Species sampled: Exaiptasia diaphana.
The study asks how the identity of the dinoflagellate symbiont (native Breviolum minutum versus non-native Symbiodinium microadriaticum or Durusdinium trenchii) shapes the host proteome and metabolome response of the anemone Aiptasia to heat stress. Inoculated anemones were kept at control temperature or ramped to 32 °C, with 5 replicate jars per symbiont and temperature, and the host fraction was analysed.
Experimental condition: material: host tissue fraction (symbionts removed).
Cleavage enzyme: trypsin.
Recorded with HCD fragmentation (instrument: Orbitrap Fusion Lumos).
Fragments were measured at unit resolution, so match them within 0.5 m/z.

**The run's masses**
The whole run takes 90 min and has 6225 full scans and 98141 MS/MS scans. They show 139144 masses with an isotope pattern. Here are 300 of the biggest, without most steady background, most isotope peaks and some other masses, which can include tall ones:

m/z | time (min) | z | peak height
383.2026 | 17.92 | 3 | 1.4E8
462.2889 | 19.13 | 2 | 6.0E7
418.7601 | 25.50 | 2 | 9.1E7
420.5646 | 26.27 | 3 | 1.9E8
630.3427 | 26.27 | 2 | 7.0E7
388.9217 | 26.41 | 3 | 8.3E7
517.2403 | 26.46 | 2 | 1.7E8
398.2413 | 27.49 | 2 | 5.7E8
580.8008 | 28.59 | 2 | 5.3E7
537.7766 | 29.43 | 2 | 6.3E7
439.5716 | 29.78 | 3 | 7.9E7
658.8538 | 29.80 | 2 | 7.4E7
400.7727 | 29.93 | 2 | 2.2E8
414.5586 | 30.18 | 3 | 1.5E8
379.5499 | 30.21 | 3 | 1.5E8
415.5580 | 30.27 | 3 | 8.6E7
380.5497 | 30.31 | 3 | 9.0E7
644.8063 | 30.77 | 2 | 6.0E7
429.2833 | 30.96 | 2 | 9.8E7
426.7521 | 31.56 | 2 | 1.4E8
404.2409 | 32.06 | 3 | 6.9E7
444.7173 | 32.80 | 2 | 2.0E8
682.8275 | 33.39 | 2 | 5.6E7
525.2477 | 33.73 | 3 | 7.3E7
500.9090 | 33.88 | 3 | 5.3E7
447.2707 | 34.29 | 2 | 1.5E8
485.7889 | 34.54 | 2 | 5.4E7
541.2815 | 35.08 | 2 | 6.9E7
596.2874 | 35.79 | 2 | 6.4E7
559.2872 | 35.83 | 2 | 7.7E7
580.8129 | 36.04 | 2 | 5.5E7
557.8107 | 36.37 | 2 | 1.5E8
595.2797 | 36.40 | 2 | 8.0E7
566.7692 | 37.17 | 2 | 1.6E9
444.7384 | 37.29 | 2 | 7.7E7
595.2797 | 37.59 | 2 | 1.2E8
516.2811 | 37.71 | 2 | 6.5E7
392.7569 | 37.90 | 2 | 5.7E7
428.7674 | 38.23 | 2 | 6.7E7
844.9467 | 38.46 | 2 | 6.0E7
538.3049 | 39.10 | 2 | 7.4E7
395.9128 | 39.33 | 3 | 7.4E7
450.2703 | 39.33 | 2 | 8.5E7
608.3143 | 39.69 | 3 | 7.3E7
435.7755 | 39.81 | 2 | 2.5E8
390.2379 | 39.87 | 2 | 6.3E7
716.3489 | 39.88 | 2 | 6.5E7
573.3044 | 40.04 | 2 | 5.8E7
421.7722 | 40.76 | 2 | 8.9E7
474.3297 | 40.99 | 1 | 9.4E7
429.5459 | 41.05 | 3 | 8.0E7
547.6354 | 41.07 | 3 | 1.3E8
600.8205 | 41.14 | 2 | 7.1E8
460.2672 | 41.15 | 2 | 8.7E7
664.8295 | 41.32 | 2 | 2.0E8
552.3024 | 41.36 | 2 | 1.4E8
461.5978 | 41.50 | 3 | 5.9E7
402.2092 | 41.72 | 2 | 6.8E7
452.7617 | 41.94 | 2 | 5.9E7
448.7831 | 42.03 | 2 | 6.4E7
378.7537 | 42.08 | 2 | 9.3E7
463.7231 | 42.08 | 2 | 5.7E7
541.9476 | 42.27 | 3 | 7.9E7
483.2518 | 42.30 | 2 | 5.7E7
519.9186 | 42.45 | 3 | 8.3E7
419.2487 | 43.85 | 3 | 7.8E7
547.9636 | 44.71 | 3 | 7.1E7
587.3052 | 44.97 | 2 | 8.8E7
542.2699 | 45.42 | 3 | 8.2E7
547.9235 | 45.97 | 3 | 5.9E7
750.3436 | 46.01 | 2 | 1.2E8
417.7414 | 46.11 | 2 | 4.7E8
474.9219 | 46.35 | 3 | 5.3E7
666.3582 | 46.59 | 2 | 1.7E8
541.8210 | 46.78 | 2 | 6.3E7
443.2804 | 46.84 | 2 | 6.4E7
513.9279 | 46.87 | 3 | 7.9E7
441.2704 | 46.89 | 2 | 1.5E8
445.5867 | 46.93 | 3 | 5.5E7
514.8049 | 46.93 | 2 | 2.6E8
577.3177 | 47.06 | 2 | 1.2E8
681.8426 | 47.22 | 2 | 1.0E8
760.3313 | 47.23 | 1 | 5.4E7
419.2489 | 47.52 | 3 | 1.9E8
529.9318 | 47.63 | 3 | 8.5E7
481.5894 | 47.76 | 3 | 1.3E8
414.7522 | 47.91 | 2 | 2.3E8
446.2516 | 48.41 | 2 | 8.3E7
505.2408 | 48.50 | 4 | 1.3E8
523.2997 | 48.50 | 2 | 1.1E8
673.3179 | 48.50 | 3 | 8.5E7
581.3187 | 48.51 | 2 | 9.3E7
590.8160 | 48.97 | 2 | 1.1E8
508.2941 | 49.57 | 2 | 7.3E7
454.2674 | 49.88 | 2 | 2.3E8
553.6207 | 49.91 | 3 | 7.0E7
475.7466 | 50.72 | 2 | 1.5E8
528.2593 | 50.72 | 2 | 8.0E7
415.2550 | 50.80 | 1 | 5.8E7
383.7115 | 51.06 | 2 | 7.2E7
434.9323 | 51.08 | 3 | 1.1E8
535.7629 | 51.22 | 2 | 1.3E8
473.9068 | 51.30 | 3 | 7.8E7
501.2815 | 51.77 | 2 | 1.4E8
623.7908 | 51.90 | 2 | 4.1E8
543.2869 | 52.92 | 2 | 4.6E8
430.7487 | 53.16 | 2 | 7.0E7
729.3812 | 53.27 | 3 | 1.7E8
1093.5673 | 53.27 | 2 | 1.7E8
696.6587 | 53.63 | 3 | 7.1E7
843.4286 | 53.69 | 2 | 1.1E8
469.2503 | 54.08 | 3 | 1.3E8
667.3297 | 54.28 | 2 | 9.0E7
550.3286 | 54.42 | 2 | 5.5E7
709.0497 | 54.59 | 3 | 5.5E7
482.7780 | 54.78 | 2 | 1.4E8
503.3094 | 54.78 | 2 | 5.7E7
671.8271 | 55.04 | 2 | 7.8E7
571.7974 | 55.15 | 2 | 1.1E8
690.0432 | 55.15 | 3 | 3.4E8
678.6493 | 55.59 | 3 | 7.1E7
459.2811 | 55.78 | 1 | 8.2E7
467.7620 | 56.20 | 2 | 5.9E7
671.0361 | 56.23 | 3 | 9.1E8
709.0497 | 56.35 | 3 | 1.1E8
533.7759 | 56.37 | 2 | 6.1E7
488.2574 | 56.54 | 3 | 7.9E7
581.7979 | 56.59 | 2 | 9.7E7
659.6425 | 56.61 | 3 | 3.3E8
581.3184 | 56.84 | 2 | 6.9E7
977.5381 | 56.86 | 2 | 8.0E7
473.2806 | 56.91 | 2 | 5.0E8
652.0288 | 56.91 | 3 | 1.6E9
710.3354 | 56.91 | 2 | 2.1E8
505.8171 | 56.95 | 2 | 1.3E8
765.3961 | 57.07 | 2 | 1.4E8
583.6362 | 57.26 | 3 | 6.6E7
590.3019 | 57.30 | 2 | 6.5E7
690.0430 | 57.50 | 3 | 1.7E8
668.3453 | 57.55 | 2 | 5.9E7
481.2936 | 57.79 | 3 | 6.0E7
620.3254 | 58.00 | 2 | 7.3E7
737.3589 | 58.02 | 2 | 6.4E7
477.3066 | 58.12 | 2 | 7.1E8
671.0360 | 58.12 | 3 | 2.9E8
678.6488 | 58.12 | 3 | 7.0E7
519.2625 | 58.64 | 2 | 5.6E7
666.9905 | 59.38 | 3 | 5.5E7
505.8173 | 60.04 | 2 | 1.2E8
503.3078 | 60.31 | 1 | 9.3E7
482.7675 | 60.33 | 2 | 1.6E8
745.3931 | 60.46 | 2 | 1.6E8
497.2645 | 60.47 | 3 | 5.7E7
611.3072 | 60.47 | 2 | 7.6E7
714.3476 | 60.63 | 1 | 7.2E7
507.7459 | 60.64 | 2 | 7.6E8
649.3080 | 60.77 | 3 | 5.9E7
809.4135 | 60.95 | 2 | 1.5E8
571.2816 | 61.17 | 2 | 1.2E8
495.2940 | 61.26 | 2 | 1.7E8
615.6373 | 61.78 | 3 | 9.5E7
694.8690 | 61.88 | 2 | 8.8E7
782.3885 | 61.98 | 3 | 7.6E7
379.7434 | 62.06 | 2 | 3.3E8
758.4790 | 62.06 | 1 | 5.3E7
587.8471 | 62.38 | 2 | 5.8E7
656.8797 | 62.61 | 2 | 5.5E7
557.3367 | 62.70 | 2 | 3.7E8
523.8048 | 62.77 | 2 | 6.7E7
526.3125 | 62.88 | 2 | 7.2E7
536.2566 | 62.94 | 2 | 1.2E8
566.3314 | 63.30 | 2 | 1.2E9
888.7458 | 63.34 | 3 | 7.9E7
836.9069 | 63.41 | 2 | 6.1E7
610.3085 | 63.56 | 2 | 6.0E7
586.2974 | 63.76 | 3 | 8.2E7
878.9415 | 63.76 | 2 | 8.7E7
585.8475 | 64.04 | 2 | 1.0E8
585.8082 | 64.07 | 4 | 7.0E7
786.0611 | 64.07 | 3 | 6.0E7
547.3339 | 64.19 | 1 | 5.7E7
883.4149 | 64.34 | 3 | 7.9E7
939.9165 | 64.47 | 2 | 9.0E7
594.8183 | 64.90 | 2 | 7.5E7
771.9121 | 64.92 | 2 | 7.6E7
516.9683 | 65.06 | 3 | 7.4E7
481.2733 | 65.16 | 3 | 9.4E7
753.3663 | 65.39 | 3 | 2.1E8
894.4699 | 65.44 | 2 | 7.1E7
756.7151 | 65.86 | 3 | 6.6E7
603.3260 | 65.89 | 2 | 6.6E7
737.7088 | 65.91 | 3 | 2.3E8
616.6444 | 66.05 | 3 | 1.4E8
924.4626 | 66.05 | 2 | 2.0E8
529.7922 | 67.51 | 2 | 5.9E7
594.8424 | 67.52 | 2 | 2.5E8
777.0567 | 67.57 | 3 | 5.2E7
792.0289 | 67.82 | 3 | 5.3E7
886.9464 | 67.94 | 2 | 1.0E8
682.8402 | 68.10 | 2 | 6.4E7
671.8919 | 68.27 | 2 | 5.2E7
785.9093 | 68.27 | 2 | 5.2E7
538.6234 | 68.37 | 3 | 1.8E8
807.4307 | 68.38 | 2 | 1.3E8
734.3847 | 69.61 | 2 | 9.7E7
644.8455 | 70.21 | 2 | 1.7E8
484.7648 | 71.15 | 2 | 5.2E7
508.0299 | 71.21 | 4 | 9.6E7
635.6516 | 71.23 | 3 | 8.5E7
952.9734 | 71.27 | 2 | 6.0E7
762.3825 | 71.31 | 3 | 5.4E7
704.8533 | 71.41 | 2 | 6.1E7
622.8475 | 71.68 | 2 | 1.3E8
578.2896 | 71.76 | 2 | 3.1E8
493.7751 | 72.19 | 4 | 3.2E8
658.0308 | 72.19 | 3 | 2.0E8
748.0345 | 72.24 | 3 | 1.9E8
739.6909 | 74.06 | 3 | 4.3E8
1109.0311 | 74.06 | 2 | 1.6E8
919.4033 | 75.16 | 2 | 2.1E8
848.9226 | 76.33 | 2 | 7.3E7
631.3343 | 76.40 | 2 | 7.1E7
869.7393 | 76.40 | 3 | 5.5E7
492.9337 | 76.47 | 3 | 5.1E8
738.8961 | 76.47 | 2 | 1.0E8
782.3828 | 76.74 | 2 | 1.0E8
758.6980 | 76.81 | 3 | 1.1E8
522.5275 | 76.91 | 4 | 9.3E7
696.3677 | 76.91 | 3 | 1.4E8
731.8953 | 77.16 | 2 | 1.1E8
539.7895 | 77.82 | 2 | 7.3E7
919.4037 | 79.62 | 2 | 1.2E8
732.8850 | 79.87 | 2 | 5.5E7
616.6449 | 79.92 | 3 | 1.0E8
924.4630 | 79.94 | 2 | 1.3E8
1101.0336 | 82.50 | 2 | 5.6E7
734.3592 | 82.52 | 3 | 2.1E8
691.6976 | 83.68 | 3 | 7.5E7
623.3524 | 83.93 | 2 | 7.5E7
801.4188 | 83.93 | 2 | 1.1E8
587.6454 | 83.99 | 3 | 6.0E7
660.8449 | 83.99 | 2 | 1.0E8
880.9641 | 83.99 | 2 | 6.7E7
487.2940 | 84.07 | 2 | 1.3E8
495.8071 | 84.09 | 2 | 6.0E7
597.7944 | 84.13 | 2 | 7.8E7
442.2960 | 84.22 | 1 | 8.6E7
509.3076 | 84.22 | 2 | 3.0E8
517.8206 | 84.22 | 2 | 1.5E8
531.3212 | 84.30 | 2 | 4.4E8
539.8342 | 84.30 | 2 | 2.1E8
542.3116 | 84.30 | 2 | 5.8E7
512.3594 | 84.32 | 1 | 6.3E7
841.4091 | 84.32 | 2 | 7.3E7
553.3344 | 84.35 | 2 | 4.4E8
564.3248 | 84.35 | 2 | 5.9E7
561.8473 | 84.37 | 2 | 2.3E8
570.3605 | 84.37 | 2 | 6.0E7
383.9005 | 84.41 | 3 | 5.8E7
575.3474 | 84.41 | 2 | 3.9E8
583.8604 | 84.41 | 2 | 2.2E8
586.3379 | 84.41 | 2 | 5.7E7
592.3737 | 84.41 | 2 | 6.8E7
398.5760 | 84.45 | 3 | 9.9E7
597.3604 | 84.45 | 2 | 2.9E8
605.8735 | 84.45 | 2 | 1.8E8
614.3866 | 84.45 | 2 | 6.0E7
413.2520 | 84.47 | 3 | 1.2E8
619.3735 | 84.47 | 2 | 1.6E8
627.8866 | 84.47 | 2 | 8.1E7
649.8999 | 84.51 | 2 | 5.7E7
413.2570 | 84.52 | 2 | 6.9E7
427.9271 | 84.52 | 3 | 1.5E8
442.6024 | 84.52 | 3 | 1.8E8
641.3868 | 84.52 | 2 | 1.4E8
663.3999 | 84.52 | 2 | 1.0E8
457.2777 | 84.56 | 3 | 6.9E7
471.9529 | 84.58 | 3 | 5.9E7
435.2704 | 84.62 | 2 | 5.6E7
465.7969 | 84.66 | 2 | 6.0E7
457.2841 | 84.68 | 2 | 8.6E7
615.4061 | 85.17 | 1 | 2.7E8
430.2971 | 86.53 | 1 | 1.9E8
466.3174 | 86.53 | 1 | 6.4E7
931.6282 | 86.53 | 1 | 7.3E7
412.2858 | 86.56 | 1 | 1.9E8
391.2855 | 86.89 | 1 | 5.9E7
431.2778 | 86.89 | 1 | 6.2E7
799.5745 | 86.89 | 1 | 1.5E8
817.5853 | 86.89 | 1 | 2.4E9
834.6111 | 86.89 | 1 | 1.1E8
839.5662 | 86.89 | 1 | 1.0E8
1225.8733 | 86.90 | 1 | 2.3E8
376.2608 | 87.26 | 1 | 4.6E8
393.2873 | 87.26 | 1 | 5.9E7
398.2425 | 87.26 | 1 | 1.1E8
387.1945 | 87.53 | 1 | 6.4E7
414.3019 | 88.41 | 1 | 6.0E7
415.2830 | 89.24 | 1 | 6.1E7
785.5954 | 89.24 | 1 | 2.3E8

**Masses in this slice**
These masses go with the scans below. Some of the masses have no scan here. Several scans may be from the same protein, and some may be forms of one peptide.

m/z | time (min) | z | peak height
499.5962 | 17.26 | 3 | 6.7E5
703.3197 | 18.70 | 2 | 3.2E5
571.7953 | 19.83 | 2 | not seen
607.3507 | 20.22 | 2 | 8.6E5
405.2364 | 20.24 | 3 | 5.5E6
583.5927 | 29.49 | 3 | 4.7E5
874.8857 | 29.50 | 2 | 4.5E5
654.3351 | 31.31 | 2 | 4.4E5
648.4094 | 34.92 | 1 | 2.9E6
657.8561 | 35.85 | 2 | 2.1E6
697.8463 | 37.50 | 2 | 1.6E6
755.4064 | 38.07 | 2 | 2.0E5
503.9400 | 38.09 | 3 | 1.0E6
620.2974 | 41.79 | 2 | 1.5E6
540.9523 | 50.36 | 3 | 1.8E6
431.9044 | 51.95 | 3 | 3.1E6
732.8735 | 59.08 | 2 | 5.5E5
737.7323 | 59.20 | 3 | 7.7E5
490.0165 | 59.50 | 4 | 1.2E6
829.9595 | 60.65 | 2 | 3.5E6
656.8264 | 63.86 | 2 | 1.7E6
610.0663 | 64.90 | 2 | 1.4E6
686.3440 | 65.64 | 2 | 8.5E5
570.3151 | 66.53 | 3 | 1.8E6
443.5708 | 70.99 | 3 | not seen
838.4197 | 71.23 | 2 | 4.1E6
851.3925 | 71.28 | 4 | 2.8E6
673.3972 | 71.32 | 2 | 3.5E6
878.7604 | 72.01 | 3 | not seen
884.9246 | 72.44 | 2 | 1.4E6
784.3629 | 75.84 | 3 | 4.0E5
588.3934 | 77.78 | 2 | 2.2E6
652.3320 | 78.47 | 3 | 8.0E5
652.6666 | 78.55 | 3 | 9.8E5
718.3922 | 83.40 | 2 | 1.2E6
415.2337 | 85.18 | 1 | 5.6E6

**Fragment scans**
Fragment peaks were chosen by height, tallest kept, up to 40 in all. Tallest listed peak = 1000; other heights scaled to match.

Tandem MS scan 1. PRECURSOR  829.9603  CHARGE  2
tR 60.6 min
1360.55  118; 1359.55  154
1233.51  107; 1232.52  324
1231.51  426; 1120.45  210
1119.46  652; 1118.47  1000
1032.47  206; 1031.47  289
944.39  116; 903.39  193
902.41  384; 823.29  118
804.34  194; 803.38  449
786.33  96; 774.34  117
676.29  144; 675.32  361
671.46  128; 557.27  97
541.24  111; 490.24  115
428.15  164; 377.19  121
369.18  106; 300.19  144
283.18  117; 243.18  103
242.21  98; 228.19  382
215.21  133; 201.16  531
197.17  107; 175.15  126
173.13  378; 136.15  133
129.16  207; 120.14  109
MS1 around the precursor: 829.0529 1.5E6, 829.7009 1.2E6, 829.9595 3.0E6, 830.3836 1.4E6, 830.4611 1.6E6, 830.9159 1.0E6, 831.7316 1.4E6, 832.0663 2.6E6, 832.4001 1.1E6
Leading candidate: TVVQLSEVQGQLTTR
Reliability: firm, 99%
Could also be: none in contention
Peak annotations: 175.15 y1, 377.19 y3, 490.24 y4, 675.32 y6, 803.38 y7, 902.41 y8, 1031.47 y9, 1118.47 y10, 1231.51 y11, 1359.55 y12, 201.16 b2, 300.19 b3, 428.15 b4, 541.24 b5, 786.33 y7-NH3, 671.46 y12-H2O^2+, 173.13 a2, 676.29 y6 isotope, 804.34 y7 isotope, 903.39 y8 isotope, 1032.47 y9 isotope, 1119.46 y10 isotope, 1232.52 y11 isotope, 1360.55 y12 isotope

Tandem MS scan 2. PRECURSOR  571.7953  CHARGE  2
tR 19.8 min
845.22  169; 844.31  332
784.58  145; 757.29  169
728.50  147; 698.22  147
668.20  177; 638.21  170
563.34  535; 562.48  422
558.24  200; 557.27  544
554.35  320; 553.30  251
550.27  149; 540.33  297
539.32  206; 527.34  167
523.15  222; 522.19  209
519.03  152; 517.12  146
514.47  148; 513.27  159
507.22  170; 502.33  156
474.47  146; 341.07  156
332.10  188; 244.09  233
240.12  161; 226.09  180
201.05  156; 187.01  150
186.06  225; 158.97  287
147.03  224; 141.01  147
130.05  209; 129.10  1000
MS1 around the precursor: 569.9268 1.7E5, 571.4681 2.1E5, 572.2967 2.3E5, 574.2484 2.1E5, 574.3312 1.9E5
Leading candidate: QGISAEPQNAK
Reliability: firm, 99%
Could also be: none in contention
Peak annotations: 147.03 y1, 332.10 y3, 557.27 y5, 757.29 y7, 844.31 y8, 186.06 b2, 129.10 y1-H2O, 201.05 y2-NH3, 562.48 precursor-H2O^2+, 558.24 y5 isotope, 845.22 y8 isotope

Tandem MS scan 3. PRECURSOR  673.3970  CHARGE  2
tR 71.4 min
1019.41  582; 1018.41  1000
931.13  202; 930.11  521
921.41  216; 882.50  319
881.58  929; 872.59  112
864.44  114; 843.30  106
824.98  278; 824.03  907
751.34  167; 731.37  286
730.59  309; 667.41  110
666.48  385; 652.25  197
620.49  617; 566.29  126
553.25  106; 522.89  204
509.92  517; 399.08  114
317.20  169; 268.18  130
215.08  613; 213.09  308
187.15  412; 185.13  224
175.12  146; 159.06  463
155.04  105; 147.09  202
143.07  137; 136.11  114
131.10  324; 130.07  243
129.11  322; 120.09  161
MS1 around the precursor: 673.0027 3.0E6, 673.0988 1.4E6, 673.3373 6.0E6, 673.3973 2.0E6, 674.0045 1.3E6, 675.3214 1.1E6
Leading candidate: TLIPGLVVQYSR
Reliability: firm, 99%
Could also be: none in contention
Peak annotations: 175.12 y1, 553.25 y4, 652.25 y5, 751.34 y6, 864.44 y7, 921.41 y8, 1018.41 y9, 509.92 y9^2+, 566.29 y10^2+, 215.08 b2, 187.15 a2, 136.11 Y immonium, 1019.41 y9 isotope

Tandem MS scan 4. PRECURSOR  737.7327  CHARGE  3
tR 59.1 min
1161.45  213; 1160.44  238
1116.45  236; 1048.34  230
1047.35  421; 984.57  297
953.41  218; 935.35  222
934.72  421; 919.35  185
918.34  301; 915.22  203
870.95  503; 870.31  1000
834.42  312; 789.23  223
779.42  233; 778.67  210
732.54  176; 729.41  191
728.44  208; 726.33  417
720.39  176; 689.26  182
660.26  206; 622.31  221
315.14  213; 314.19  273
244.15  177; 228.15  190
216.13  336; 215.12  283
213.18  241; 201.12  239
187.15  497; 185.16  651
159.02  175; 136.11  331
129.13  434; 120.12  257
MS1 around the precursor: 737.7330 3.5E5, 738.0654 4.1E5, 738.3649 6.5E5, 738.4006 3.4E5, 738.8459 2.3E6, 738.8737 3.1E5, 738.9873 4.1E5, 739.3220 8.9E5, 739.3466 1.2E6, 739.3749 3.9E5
Leading candidate: IVSQVQPTEIYNLGAQSHVK
Reliability: good, 90%
Could also be: none in contention
Peak annotations: 726.33 y7, 953.41 y9, 1116.45 y10, 778.67 y14^2+, 213.18 b2, 915.22 b17^2+, 129.13 y1-H2O, 228.15 y2-H2O, 935.35 y9-H2O, 185.16 a2, 136.11 Y immonium

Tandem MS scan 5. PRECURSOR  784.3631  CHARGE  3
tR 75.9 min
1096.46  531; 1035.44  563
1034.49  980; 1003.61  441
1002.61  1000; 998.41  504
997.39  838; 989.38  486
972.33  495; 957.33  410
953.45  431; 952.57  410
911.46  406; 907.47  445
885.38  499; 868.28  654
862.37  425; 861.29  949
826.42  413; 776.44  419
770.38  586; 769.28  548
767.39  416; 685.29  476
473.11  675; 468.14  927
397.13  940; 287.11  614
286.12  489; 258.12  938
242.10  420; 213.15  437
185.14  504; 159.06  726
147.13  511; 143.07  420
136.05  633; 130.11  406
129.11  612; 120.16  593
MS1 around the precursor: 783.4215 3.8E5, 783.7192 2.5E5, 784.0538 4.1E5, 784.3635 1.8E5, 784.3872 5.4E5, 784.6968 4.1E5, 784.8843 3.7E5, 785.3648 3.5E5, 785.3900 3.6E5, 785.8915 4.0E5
Leading candidate: NTQGEGLDFVGEFTTEHQWR
Reliability: tentative, 60%
Could also be: none of these, tentative, 40%
Peak annotations: 957.33 y7, 769.28 y12^2+, 826.42 y13^2+, 911.46 y15^2+, 120.16 F immonium, 159.06 W immonium

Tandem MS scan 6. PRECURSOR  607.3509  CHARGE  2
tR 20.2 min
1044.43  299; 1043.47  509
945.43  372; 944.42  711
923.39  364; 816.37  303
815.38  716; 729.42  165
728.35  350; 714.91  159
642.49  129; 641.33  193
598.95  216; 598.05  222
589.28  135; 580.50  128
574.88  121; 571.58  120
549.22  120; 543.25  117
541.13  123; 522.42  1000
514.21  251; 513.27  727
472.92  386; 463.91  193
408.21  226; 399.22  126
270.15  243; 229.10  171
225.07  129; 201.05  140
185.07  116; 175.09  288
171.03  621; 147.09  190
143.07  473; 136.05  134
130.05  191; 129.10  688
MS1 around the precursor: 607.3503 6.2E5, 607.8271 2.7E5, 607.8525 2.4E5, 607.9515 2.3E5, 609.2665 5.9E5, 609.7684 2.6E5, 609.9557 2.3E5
Leading candidate: AVVESSKPLQR
Reliability: firm, 99%
Could also be: none in contention
Peak annotations: 175.09 y1, 513.27 y4, 641.33 y5, 728.35 y6, 815.38 y7, 408.21 y7^2+, 944.42 y8, 472.92 y8^2+, 1043.47 y9, 522.42 y9^2+, 171.03 b2, 270.15 b3, 399.22 b4, 463.91 y8-H2O^2+, 143.07 a2, 514.21 y4 isotope, 729.42 y6 isotope, 816.37 y7 isotope, 945.43 y8 isotope, 1044.43 y9 isotope

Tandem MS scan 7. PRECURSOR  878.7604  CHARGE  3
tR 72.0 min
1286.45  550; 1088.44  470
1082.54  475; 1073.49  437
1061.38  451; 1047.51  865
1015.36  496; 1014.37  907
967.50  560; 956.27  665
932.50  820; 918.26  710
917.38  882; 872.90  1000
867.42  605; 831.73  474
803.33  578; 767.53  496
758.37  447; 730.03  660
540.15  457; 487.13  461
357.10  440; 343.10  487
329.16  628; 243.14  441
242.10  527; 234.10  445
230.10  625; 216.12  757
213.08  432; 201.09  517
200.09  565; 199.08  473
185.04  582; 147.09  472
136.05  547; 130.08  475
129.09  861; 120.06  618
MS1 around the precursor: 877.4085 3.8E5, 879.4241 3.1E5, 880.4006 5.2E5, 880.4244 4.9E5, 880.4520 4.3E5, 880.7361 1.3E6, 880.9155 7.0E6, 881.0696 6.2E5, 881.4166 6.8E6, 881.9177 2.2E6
Leading candidate: QTLQETAESLDVEEEEAKEQLSK
Reliability: firm, 98%
Could also be: none in contention
Peak annotations: 147.09 y1, 234.10 y2, 803.33 y7, 932.50 y8, 1061.38 y9, 767.53 y13^2+, 867.42 y15^2+, 967.50 y17^2+, 1082.54 y19^2+, 230.10 b2, 343.10 b3, 129.09 y1-H2O, 872.90 precursor-H2O^3+

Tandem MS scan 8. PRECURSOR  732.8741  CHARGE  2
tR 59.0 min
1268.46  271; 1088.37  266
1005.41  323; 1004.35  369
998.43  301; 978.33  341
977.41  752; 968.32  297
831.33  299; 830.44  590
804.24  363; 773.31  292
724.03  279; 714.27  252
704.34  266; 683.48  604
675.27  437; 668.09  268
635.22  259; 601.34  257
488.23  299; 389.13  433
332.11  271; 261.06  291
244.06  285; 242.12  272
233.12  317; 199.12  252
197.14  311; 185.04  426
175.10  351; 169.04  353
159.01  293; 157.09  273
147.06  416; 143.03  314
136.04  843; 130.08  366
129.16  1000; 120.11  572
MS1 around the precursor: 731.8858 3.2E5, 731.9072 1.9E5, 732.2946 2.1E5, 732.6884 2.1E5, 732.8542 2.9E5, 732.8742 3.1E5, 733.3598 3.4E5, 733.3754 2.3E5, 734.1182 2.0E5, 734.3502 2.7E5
Leading candidate: VPYQFGPVSDEVK
Reliability: firm, 99%
Could also be: none in contention
Peak annotations: 147.06 y1, 773.31 y7, 830.44 y8, 977.41 y9, 1268.46 y11, 683.48 y12^2+, 197.14 b2, 488.23 b4, 635.22 b5, 129.16 y1-H2O, 675.27 b6-NH3, 169.04 a2, 332.11 a3, 724.03 precursor-H2O^2+, 120.11 F immonium, 136.04 Y immonium, 831.33 y8 isotope, 978.33 y9 isotope

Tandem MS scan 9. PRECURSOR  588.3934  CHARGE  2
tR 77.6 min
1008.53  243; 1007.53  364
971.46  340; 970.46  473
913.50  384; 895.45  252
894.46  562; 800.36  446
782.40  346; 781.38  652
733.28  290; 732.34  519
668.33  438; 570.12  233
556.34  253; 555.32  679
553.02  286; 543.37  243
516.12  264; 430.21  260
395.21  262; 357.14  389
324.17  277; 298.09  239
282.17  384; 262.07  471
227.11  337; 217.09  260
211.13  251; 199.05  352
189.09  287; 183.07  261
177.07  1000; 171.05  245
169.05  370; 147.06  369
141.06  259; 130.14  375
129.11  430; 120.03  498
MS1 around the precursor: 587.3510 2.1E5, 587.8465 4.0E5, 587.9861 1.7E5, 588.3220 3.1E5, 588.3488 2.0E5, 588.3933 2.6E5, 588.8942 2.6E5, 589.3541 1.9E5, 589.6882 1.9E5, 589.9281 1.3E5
Leading candidate: APLLLIPTPLK
Reliability: firm, 99%
Could also be: none in contention
Peak annotations: 147.06 y1, 357.14 y3, 555.32 y5, 668.33 y6, 781.38 y7, 894.46 y8, 1007.53 y9, 553.02 y10^2+, 169.05 b2, 282.17 b3, 395.21 b4, 129.11 y1-H2O, 141.06 a2, 556.34 y5 isotope, 782.40 y7 isotope, 895.45 y8 isotope, 1008.53 y9 isotope

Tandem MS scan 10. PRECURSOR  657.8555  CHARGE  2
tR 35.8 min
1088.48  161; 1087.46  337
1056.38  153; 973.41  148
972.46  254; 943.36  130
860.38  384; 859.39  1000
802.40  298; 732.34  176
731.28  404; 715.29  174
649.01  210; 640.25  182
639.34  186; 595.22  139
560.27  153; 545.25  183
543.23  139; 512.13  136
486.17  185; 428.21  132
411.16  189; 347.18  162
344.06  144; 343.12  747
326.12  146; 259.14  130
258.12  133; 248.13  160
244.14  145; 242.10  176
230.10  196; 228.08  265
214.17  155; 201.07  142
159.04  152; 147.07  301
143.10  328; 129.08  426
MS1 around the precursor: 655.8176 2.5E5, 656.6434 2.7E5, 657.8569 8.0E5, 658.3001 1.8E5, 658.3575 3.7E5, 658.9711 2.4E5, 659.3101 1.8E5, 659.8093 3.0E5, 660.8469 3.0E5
Leading candidate: INDLGAGNGGVVTK
Reliability: firm, 99%
Could also be: none in contention
Peak annotations: 147.07 y1, 248.13 y2, 347.18 y3, 560.27 y6, 731.28 y8, 802.40 y9, 859.39 y10, 972.46 y11, 1087.46 y12, 228.08 b2, 343.12 b3, 129.08 y1-H2O, 230.10 y2-H2O, 543.23 y6-NH3, 326.12 b3-NH3, 428.21 a4 or y4-H2O, 649.01 precursor-H2O^2+, 732.34 y8 isotope, 860.38 y10 isotope, 973.41 y11 isotope, 1088.48 y12 isotope

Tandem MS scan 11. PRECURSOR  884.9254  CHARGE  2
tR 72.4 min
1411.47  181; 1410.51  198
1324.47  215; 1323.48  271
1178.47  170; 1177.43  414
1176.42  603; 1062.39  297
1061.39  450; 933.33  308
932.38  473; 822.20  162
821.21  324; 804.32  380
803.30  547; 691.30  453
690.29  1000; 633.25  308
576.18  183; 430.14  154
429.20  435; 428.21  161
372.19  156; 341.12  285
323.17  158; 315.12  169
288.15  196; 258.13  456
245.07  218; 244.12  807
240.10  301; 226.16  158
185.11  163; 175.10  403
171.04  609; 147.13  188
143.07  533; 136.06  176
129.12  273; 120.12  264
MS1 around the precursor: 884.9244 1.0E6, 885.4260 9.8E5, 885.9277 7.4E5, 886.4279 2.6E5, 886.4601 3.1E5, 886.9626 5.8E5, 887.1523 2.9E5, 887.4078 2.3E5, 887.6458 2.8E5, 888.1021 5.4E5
Leading candidate: GLSTSFDEELGGFGGAPK
Reliability: firm, 99%
Could also be: none in contention
Peak annotations: 147.13 y1, 244.12 y2, 315.12 y3, 372.19 y4, 429.20 y5, 576.18 y6, 633.25 y7, 690.29 y8, 803.30 y9, 932.38 y10, 1061.39 y11, 1176.42 y12, 1323.48 y13, 1410.51 y14, 171.04 b2, 258.13 b3, 129.12 y1-H2O, 226.16 y2-H2O, 240.10 b3-H2O, 341.12 b4-H2O, 428.21 b5-H2O, 143.07 a2, 120.12 F immonium, 430.14 y5 isotope, 691.30 y8 isotope, 933.33 y10 isotope, 1062.39 y11 isotope, 1177.43 y12 isotope, 1324.47 y13 isotope, 1411.47 y14 isotope

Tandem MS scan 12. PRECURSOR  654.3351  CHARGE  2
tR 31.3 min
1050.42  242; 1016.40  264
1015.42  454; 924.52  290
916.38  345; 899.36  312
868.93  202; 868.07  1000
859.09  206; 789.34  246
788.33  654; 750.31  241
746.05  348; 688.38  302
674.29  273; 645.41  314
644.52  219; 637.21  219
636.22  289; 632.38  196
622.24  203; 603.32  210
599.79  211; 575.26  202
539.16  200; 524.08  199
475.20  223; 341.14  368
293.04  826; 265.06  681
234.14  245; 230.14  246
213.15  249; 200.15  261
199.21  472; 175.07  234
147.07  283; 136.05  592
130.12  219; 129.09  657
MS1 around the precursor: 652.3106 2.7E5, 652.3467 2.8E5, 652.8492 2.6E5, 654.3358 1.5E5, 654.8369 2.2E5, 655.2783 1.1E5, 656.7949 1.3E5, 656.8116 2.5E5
Leading candidate: YEVQNAQLQSK
Reliability: firm, 99%
Could also be: none in contention
Peak annotations: 147.07 y1, 234.14 y2, 475.20 y4, 603.32 y5, 674.29 y6, 788.33 y7, 916.38 y8, 1015.42 y9, 293.04 b2, 129.09 y1-H2O, 899.36 y8-NH3, 265.06 a2, 645.41 precursor-H2O^2+, 789.34 y7 isotope, 1016.40 y9 isotope

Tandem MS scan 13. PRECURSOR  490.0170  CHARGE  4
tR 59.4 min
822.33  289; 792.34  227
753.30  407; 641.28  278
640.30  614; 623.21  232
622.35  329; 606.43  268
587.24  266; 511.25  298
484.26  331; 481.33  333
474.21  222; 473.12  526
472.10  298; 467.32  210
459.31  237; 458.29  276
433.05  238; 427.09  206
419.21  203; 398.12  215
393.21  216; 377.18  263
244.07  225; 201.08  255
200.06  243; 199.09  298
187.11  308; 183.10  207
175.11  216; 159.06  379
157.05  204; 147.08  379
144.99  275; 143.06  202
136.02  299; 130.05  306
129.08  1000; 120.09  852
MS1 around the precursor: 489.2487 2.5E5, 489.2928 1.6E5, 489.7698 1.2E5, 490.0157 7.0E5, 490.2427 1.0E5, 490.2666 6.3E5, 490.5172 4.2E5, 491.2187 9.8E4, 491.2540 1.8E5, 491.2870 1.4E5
Leading candidate: SGGSTDIKPLFTIEINHK
Reliability: good, 90%
Could also be: none in contention
Peak annotations: 147.08 y1, 398.12 y3, 511.25 y4, 640.30 y5, 753.30 y6, 377.18 y6^2+, 606.43 y10^2+, 144.99 b2, 129.08 y1-H2O, 120.09 F immonium, 641.28 y5 isotope

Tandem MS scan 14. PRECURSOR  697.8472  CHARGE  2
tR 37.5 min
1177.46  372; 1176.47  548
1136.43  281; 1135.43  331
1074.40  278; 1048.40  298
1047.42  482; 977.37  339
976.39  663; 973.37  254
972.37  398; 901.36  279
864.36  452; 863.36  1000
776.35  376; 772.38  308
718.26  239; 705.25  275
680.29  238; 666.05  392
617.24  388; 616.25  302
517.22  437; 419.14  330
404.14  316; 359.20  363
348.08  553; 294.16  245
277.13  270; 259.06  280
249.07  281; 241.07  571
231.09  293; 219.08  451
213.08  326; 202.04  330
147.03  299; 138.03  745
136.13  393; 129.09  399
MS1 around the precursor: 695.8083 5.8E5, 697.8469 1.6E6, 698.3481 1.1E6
Leading candidate: AM[Oxidation]EALSATEQSIK
Reliability: firm, 99%
Could also be: none in contention
Peak annotations: 147.03 y1, 705.25 y6, 776.35 y7, 863.36 y8, 976.39 y9, 1047.42 y10, 1176.47 y11, 219.08 b2, 348.08 b3, 419.14 b4, 1135.43 b11, 129.09 y1-H2O, 864.36 y8 isotope, 977.37 y9 isotope, 1136.43 b11 isotope, 1177.46 y11 isotope

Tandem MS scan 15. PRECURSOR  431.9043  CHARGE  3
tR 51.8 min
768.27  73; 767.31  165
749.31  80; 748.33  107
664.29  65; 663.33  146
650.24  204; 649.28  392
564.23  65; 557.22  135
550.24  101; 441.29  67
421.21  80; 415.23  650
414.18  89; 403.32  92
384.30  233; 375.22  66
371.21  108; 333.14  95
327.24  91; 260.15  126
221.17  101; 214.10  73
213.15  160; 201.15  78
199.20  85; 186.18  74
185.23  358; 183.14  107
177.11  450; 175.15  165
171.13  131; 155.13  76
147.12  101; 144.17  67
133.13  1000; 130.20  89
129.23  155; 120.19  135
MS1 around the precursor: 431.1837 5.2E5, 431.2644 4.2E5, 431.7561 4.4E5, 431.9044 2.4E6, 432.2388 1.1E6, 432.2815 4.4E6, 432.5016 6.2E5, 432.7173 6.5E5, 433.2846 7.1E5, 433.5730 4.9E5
Leading candidate: EALVNPISHWK
Reliability: good, 90%
Could also be: none in contention
Peak annotations: 147.12 y1, 333.14 y2, 557.22 y4, 767.31 y6, 384.30 y6^2+, 441.29 y7^2+, 201.15 b2, 375.22 y6-H2O^2+, 183.14 b2-H2O, 768.27 y6 isotope

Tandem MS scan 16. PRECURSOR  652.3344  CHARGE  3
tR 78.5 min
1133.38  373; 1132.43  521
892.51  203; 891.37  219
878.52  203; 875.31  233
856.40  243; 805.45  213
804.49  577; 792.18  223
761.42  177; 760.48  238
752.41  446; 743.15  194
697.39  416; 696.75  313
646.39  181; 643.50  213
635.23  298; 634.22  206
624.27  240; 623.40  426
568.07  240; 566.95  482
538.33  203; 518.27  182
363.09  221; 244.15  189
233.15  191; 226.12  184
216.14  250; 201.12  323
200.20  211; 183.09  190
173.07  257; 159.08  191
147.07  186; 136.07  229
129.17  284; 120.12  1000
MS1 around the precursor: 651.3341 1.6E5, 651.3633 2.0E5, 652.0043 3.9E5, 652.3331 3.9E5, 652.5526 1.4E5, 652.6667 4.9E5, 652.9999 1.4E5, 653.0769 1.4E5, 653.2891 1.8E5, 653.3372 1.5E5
Leading candidate: EAFSQFIGSLDEIQKDK
Reliability: firm, 99%
Could also be: none in contention
Peak annotations: 147.07 y1, 518.27 y4, 760.48 y6, 875.31 y7, 538.33 y9^2+, 1132.43 y10, 566.95 y10^2+, 623.40 y11^2+, 696.75 y12^2+, 804.49 y14^2+, 201.12 b2, 129.17 y1-H2O, 244.15 y2-H2O, 183.09 b2-H2O, 173.07 a2, 646.39 precursor-H2O^3+, 120.12 F immonium, 1133.38 y10 isotope

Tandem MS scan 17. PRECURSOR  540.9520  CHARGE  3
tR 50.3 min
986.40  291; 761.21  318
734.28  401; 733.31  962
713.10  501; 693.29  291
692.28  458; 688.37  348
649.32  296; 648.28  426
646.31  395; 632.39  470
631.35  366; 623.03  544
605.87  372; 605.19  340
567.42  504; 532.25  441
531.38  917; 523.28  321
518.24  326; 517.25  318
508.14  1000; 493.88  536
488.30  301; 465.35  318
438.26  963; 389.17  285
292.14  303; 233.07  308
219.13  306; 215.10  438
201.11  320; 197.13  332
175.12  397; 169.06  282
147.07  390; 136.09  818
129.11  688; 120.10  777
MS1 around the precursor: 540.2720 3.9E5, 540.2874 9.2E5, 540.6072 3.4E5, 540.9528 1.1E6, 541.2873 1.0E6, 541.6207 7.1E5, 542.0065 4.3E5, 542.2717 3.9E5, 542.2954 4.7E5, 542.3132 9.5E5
Against scan 8, this peptide measures about 156.10 Da heavier. Shared peaks include scan 8's b2. Shifted by that mass, divided by the ion's charge: scan 8's y8 to 986.40 (y9 here), y12^2+ to 761.21 (y13^2+ here).
Leading candidate: VPYQFGPVSDEVKR
Reliability: firm, 99%
Could also be: none in contention
Peak annotations: 175.12 y1, 531.38 y4, 646.31 y5, 733.31 y6, 465.35 y8^2+, 986.40 y9, 493.88 y9^2+, 567.42 y10^2+, 631.35 y11^2+, 713.10 y12^2+, 761.21 y13^2+, 508.14 y13^3+, 197.13 b2, 692.28 b6, 169.06 a2, 488.30 b9^2+ or b4, 120.10 F immonium, 136.09 Y immonium, 734.28 y6 isotope

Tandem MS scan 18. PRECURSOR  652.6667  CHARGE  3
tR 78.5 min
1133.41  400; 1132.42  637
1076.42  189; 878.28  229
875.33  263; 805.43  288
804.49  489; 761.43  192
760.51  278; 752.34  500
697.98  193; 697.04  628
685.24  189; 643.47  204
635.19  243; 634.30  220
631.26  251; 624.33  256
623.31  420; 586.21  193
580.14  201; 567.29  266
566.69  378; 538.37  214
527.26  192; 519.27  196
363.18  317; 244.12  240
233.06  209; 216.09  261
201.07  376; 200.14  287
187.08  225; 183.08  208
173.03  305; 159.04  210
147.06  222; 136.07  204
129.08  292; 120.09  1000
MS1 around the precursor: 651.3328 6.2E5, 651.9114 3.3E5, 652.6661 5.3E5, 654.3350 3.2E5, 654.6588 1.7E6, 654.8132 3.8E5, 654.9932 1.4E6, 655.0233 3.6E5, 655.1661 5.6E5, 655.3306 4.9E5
Leading candidate: EAFSQFIGSLDEIQKDK via the M+1 peak
Reliability: firm, 99%
Could also be: none in contention
Peak annotations: 147.06 y1, 631.26 y5, 760.51 y6, 875.33 y7, 538.37 y9^2+, 1132.42 y10, 566.69 y10^2+, 623.31 y11^2+, 697.04 y12^2+, 804.49 y14^2+, 878.28 y15^2+, 201.07 b2, 129.08 y1-H2O, 244.12 y2-H2O, 183.08 b2-H2O, 173.03 a2, 120.09 F immonium, 1133.41 y10 isotope

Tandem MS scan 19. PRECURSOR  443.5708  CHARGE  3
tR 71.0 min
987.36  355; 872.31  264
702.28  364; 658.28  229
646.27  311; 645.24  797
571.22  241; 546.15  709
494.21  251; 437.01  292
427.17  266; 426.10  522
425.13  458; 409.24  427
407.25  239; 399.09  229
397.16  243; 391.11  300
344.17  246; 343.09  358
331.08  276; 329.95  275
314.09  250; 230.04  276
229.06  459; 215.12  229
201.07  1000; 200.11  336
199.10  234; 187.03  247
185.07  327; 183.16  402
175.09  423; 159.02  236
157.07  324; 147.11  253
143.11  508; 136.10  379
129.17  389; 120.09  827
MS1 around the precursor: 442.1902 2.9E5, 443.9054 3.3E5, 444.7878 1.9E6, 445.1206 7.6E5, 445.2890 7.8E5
Leading candidate: LDIDNIVHSFR
Reliability: firm, 99%
Could also be: none in contention
Peak annotations: 175.09 y1, 409.24 y3, 546.15 y4, 645.24 y5, 872.31 y7, 437.01 y7^2+, 987.36 y8, 494.21 y8^2+, 329.95 y8^3+, 229.06 b2, 571.22 b5, 343.09 b6^2+, 157.07 y1-H2O, 201.07 a2, 314.09 a3, 120.09 F immonium, 646.27 y5 isotope

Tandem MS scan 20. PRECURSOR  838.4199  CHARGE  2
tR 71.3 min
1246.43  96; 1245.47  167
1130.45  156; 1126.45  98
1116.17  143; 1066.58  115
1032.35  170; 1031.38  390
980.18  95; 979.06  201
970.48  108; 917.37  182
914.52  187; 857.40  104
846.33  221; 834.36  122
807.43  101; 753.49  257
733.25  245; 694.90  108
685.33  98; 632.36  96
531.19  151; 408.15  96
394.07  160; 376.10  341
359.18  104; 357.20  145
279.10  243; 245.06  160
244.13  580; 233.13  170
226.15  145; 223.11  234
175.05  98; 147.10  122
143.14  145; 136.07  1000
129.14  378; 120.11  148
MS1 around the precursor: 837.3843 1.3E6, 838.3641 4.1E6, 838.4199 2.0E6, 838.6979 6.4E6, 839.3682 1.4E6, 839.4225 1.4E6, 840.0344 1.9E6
Leading candidate: GLPYDVNALSDGDLAR
Reliability: firm, 99%
Could also be: none in contention
Peak annotations: 175.05 y1, 359.18 y3, 531.19 y5, 733.25 y7, 846.33 y8, 917.37 y9, 1031.38 y10, 1130.45 y11, 1245.47 y12, 753.49 y14^2+, 143.14 a2, 136.07 Y immonium, 1032.35 y10 isotope, 1246.43 y12 isotope

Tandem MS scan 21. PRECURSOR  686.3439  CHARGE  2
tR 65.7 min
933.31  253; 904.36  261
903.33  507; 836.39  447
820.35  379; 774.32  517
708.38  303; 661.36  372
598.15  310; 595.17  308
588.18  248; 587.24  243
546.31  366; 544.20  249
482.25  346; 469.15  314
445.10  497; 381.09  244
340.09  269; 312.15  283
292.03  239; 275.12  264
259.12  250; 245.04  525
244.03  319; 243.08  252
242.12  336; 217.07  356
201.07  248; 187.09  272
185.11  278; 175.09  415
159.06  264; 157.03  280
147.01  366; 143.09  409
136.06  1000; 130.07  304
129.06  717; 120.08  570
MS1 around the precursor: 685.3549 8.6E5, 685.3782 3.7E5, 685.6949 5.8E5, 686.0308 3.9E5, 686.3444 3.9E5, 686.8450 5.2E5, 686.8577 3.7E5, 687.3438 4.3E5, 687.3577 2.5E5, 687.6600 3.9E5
Leading candidate: DEYQQILTYAK
Reliability: firm, 98%
Could also be: none in contention
Peak annotations: 147.01 y1, 381.09 y3, 482.25 y4, 595.17 y5, 708.38 y6, 836.39 y7, 245.04 b2, 129.06 y1-H2O, 201.07 y2-NH3, 217.07 a2, 136.06 Y immonium

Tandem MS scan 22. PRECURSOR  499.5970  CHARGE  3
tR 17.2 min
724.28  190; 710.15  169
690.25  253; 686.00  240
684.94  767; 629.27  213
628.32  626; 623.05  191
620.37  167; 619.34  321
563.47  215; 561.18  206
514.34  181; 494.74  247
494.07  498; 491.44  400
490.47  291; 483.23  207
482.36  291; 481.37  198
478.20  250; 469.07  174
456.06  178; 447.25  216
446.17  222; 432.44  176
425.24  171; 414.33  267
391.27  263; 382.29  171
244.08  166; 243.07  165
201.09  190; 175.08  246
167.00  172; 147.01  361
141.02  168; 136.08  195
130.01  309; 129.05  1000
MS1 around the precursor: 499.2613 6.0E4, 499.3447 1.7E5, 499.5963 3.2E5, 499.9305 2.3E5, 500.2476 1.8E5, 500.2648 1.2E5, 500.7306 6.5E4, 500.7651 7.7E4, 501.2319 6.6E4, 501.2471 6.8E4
Leading candidate: no reliable match

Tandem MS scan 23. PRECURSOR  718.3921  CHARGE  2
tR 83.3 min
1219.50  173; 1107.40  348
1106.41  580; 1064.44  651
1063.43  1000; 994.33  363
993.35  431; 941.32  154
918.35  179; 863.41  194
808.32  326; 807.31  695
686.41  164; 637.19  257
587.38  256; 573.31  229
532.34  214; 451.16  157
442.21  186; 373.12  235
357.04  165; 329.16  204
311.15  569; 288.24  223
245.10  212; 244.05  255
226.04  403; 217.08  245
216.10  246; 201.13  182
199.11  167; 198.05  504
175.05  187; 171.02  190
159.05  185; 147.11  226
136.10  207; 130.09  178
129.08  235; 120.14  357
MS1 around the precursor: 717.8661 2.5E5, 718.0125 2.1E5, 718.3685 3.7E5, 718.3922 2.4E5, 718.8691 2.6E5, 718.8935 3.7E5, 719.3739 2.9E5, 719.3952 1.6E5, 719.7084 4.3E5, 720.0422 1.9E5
Leading candidate: FPQPANFNFLLK
Reliability: good, 90%
Could also be: none in contention
Peak annotations: 147.11 y1, 532.34 y9^2+, 245.10 b2, 373.12 b3, 129.08 y1-H2O, 637.19 b6-H2O, 442.21 a4, 1063.43 b9 or y9

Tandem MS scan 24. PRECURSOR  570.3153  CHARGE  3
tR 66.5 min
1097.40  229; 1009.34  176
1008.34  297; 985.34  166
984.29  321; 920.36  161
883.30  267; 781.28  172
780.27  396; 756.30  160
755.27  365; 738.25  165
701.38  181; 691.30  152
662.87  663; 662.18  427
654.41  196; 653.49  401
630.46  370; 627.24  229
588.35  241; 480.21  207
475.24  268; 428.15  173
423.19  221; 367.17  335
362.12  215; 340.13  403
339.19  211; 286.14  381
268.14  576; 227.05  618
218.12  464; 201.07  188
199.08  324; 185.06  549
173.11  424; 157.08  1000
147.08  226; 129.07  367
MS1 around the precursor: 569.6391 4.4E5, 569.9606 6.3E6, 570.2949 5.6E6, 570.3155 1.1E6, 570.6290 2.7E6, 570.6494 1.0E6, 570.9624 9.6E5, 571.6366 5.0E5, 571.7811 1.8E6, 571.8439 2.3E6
Leading candidate: YYRPAEVELLLGSAK
Reliability: firm, 99%
Could also be: none in contention
Peak annotations: 147.08 y1, 218.12 y2, 362.12 y4, 475.24 y5, 588.35 y6, 701.38 y7, 780.27 b6, 1008.34 b8, 129.07 y1-H2O, 201.07 y2-NH3, 781.28 b6 isotope, 1009.34 b8 isotope

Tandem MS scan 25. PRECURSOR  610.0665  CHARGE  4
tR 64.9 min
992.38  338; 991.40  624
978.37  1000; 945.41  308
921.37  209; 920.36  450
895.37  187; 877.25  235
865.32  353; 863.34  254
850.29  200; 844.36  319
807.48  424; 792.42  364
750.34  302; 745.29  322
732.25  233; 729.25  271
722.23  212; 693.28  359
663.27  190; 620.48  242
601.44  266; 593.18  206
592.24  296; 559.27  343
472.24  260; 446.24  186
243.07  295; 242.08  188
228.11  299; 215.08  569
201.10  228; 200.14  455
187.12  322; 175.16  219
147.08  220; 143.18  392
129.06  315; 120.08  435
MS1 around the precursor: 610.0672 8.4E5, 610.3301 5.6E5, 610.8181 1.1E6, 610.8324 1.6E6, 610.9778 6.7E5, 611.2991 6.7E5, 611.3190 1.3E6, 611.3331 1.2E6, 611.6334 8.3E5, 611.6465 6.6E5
Leading candidate: no reliable match

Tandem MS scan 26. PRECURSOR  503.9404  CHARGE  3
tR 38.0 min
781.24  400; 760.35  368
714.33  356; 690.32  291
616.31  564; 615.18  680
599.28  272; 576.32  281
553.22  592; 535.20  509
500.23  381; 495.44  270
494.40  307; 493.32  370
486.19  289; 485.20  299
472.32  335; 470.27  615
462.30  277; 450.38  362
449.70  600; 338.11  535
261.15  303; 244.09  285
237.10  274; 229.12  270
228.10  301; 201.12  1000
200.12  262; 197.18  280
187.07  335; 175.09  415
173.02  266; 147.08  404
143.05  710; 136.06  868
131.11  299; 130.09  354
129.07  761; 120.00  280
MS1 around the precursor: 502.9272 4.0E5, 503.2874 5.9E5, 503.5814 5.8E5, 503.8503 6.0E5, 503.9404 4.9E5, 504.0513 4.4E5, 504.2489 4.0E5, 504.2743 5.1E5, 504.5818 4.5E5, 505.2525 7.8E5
Leading candidate: THLSNIDIQQVNK
Reliability: firm, 99%
Could also be: none in contention
Peak annotations: 147.08 y1, 261.15 y2, 616.31 y5, 120.00 b2^2+, 553.22 b5, 129.07 y1-H2O, 244.09 y2-NH3, 599.28 y5-NH3, 535.20 b5-H2O, 470.27 y4-H2O or y12^3+

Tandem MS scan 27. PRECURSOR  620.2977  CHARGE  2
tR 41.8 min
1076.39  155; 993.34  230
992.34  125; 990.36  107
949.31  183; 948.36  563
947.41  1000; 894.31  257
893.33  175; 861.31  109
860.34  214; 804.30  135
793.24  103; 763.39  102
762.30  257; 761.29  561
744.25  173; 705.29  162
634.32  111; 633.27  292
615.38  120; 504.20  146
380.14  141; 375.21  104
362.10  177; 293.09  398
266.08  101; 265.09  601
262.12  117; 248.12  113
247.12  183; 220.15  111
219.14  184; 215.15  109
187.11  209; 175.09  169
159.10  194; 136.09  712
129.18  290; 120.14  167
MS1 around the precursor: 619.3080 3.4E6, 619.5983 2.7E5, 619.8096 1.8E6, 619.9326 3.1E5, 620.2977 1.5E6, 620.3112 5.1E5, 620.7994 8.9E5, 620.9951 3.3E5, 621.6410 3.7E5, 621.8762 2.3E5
Leading candidate: YESVQEELSR
Reliability: firm, 99%
Could also be: none in contention
Peak annotations: 175.09 y1, 262.12 y2, 375.21 y3, 504.20 y4, 633.27 y5, 761.29 y6, 860.34 y7, 947.41 y8, 1076.39 y9, 293.09 b2, 380.14 b3, 744.25 y6-NH3, 362.10 b3-H2O, 265.09 a2, 634.32 y5 isotope, 762.30 y6 isotope, 861.31 y7 isotope, 948.36 y8 isotope

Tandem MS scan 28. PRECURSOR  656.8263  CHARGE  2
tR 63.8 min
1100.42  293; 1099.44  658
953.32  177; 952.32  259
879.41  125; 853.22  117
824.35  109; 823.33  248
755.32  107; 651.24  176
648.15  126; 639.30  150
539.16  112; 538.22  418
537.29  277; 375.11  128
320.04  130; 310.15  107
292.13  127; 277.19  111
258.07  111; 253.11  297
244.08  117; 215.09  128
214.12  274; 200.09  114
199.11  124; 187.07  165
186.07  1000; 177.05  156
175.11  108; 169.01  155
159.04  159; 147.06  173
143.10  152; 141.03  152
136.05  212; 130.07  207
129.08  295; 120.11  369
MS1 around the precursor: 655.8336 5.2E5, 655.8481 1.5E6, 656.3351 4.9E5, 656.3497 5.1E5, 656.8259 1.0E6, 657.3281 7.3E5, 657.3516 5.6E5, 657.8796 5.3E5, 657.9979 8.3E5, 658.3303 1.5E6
Leading candidate: NVFEGDIYLDK
Reliability: firm, 99%
Could also be: none in contention
Peak annotations: 147.06 y1, 375.11 y3, 538.22 y4, 651.24 y5, 823.33 y7, 952.32 y8, 1099.44 y9, 214.12 b2, 129.08 y1-H2O, 244.08 y2-H2O, 186.07 a2, 120.11 F immonium, 136.05 Y immonium, 539.16 y4 isotope, 824.35 y7 isotope, 953.32 y8 isotope, 1100.42 y9 isotope

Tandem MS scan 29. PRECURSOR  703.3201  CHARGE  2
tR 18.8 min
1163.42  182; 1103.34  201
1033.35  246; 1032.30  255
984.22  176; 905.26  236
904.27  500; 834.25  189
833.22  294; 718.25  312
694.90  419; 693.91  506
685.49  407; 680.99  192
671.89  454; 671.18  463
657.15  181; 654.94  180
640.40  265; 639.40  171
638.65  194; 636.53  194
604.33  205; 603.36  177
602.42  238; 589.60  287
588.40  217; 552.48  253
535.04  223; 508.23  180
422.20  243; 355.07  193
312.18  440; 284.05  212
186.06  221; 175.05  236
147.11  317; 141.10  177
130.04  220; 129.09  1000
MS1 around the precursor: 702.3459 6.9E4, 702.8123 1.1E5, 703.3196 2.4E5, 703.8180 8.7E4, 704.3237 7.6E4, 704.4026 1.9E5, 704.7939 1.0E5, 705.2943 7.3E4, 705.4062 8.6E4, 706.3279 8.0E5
Leading candidate: no peptide assigned

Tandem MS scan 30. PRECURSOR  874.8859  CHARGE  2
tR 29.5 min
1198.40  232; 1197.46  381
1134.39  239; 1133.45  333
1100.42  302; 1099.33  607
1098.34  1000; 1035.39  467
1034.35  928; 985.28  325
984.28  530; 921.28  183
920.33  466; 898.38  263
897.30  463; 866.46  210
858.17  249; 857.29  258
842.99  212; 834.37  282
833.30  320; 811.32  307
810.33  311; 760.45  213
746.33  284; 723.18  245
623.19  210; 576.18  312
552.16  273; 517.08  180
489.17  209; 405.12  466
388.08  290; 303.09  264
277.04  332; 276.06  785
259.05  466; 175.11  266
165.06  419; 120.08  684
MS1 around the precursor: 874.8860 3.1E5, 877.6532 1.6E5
Leading candidate: FQEM[Oxidation]VNSSSM[Oxidation]SSVQR
Reliability: firm, 99%
Could also be: none in contention
Peak annotations: 175.11 y1, 303.09 y2, 489.17 y4, 576.18 y5, 723.18 y6, 810.33 y7, 897.30 y8, 984.28 y9, 1098.34 y10, 1197.46 y11, 276.06 b2, 405.12 b3, 552.16 b4, 259.05 b2-NH3, 388.08 b3-NH3, 623.19 a5, 898.38 y8 isotope, 985.28 y9 isotope, 1099.33 y10 isotope, 1198.40 y11 isotope

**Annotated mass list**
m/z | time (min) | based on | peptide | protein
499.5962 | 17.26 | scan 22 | unlabelled | -
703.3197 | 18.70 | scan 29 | unlabelled | -
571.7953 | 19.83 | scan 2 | QGISAEPQNAK | cGMP-dependent protein kinase (A0A913XHI6)
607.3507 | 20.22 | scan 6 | AVVESSKPLQR | cGMP-dependent protein kinase (A0A913XHI6)
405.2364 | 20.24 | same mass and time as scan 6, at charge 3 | AVVESSKPLQR | cGMP-dependent protein kinase (A0A913XHI6)
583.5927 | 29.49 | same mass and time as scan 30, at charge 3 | FQEM[Oxidation]VNSSSM[Oxidation]SSVQR | Kinectin-like (A0A913YVC4)
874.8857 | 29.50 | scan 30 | FQEM[Oxidation]VNSSSM[Oxidation]SSVQR | Kinectin-like (A0A913YVC4)
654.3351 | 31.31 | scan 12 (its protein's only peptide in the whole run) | YEVQNAQLQSK | Uncharacterized protein (A0A913X4B9) (rests on one peptide)
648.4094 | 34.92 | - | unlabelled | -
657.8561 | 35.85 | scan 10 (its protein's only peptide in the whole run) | INDLGAGNGGVVTK | mitogen-activated protein kinase kinase (A0A913YT50) (rests on one peptide)
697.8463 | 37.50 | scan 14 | AM[Oxidation]EALSATEQSIK | Kinectin-like (A0A913YVC4)
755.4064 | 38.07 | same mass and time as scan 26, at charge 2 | THLSNIDIQQVNK | Metalloendopeptidase (A0A913X823)
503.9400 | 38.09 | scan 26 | THLSNIDIQQVNK | Metalloendopeptidase (A0A913X823)
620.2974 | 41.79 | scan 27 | YESVQEELSR | Kinectin-like (A0A913YVC4)
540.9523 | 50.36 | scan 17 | VPYQFGPVSDEVKR | Metalloendopeptidase (A0A913X823)
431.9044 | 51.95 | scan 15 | EALVNPISHWK | Metalloendopeptidase (A0A913X823)
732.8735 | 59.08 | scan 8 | VPYQFGPVSDEVK | Metalloendopeptidase (A0A913X823)
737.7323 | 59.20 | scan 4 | IVSQVQPTEIYNLGAQSHVK | GDP-mannose 4,6 dehydratase (A0A913XDI6)
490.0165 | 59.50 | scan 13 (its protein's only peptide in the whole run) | SGGSTDIKPLFTIEINHK | Translocon-associated protein subunit delta (A0A913XGR1) (rests on one peptide)
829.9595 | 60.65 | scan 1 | TVVQLSEVQGQLTTR | Kinectin-like (A0A913YVC4)
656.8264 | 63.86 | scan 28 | NVFEGDIYLDK | Metalloendopeptidase (A0A913X823)
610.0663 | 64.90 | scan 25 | unlabelled | -
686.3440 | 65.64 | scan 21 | DEYQQILTYAK | beta-N-acetylhexosaminidase (A0A913Y0Z2)
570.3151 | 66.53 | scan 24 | YYRPAEVELLLGSAK | GDP-mannose 4,6 dehydratase (A0A913XDI6)
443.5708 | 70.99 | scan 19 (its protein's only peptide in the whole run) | LDIDNIVHSFR | Uncharacterized protein (A0A913XKE9) (rests on one peptide)
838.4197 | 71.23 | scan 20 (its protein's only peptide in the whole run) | GLPYDVNALSDGDLAR | Uncharacterized protein (A0A913X2U8) (rests on one peptide)
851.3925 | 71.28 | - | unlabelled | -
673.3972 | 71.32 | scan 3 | TLIPGLVVQYSR | beta-N-acetylhexosaminidase (A0A913Y0Z2)
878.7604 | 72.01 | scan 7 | QTLQETAESLDVEEEEAKEQLSK | Spermatogenesis-associated protein 20-like TRX domain-containing protein (A0A913YRN8)
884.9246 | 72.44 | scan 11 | GLSTSFDEELGGFGGAPK | Spermatogenesis-associated protein 20-like TRX domain-containing protein (A0A913YRN8)
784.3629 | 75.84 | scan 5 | NTQGEGLDFVGEFTTEHQWR (uncertain) | beta-N-acetylhexosaminidase (A0A913Y0Z2), if the peptide is right
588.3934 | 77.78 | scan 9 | APLLLIPTPLK | beta-N-acetylhexosaminidase (A0A913Y0Z2)
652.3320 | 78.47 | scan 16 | EAFSQFIGSLDEIQKDK | cGMP-dependent protein kinase (A0A913XHI6)
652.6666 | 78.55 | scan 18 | EAFSQFIGSLDEIQKDK via the M+1 peak | cGMP-dependent protein kinase (A0A913XHI6)
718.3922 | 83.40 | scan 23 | FPQPANFNFLLK | Spermatogenesis-associated protein 20-like TRX domain-containing protein (A0A913YRN8)
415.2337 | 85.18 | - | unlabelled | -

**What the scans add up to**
- Scans 1, 14, 27 and 30: 4 peptides of Kinectin-like (A0A913YVC4). These scans cover residues 350-364, 619-631 and 927-951 of its 1087 residues.
- Scans 2, 6, 16 and 18: 3 peptides of cGMP-dependent protein kinase (A0A913XHI6). These scans cover residues 100-121 and 358-374 of its 714 residues.
- Scans 3, 9 and 21: 3 peptides of beta-N-acetylhexosaminidase (A0A913Y0Z2). These scans cover residues 214-224, 437-447 and 818-829 of its 896 residues. Scan 5 may belong here too.
- Scans 4 and 24: 2 peptides of GDP-mannose 4,6 dehydratase (A0A913XDI6). These scans cover residues 82-101 and 309-323 of its 358 residues.
- Scans 7, 11 and 23: 3 peptides of Spermatogenesis-associated protein 20-like TRX domain-containing protein (A0A913YRN8). These scans cover residues 248-277 and 461-483 of its 786 residues.
- Scans 8, 15, 17, 26 and 28: 5 peptides of Metalloendopeptidase (A0A913X823). These scans cover residues 14-24, 39-49, 53-66 and 213-225 of its 280 residues.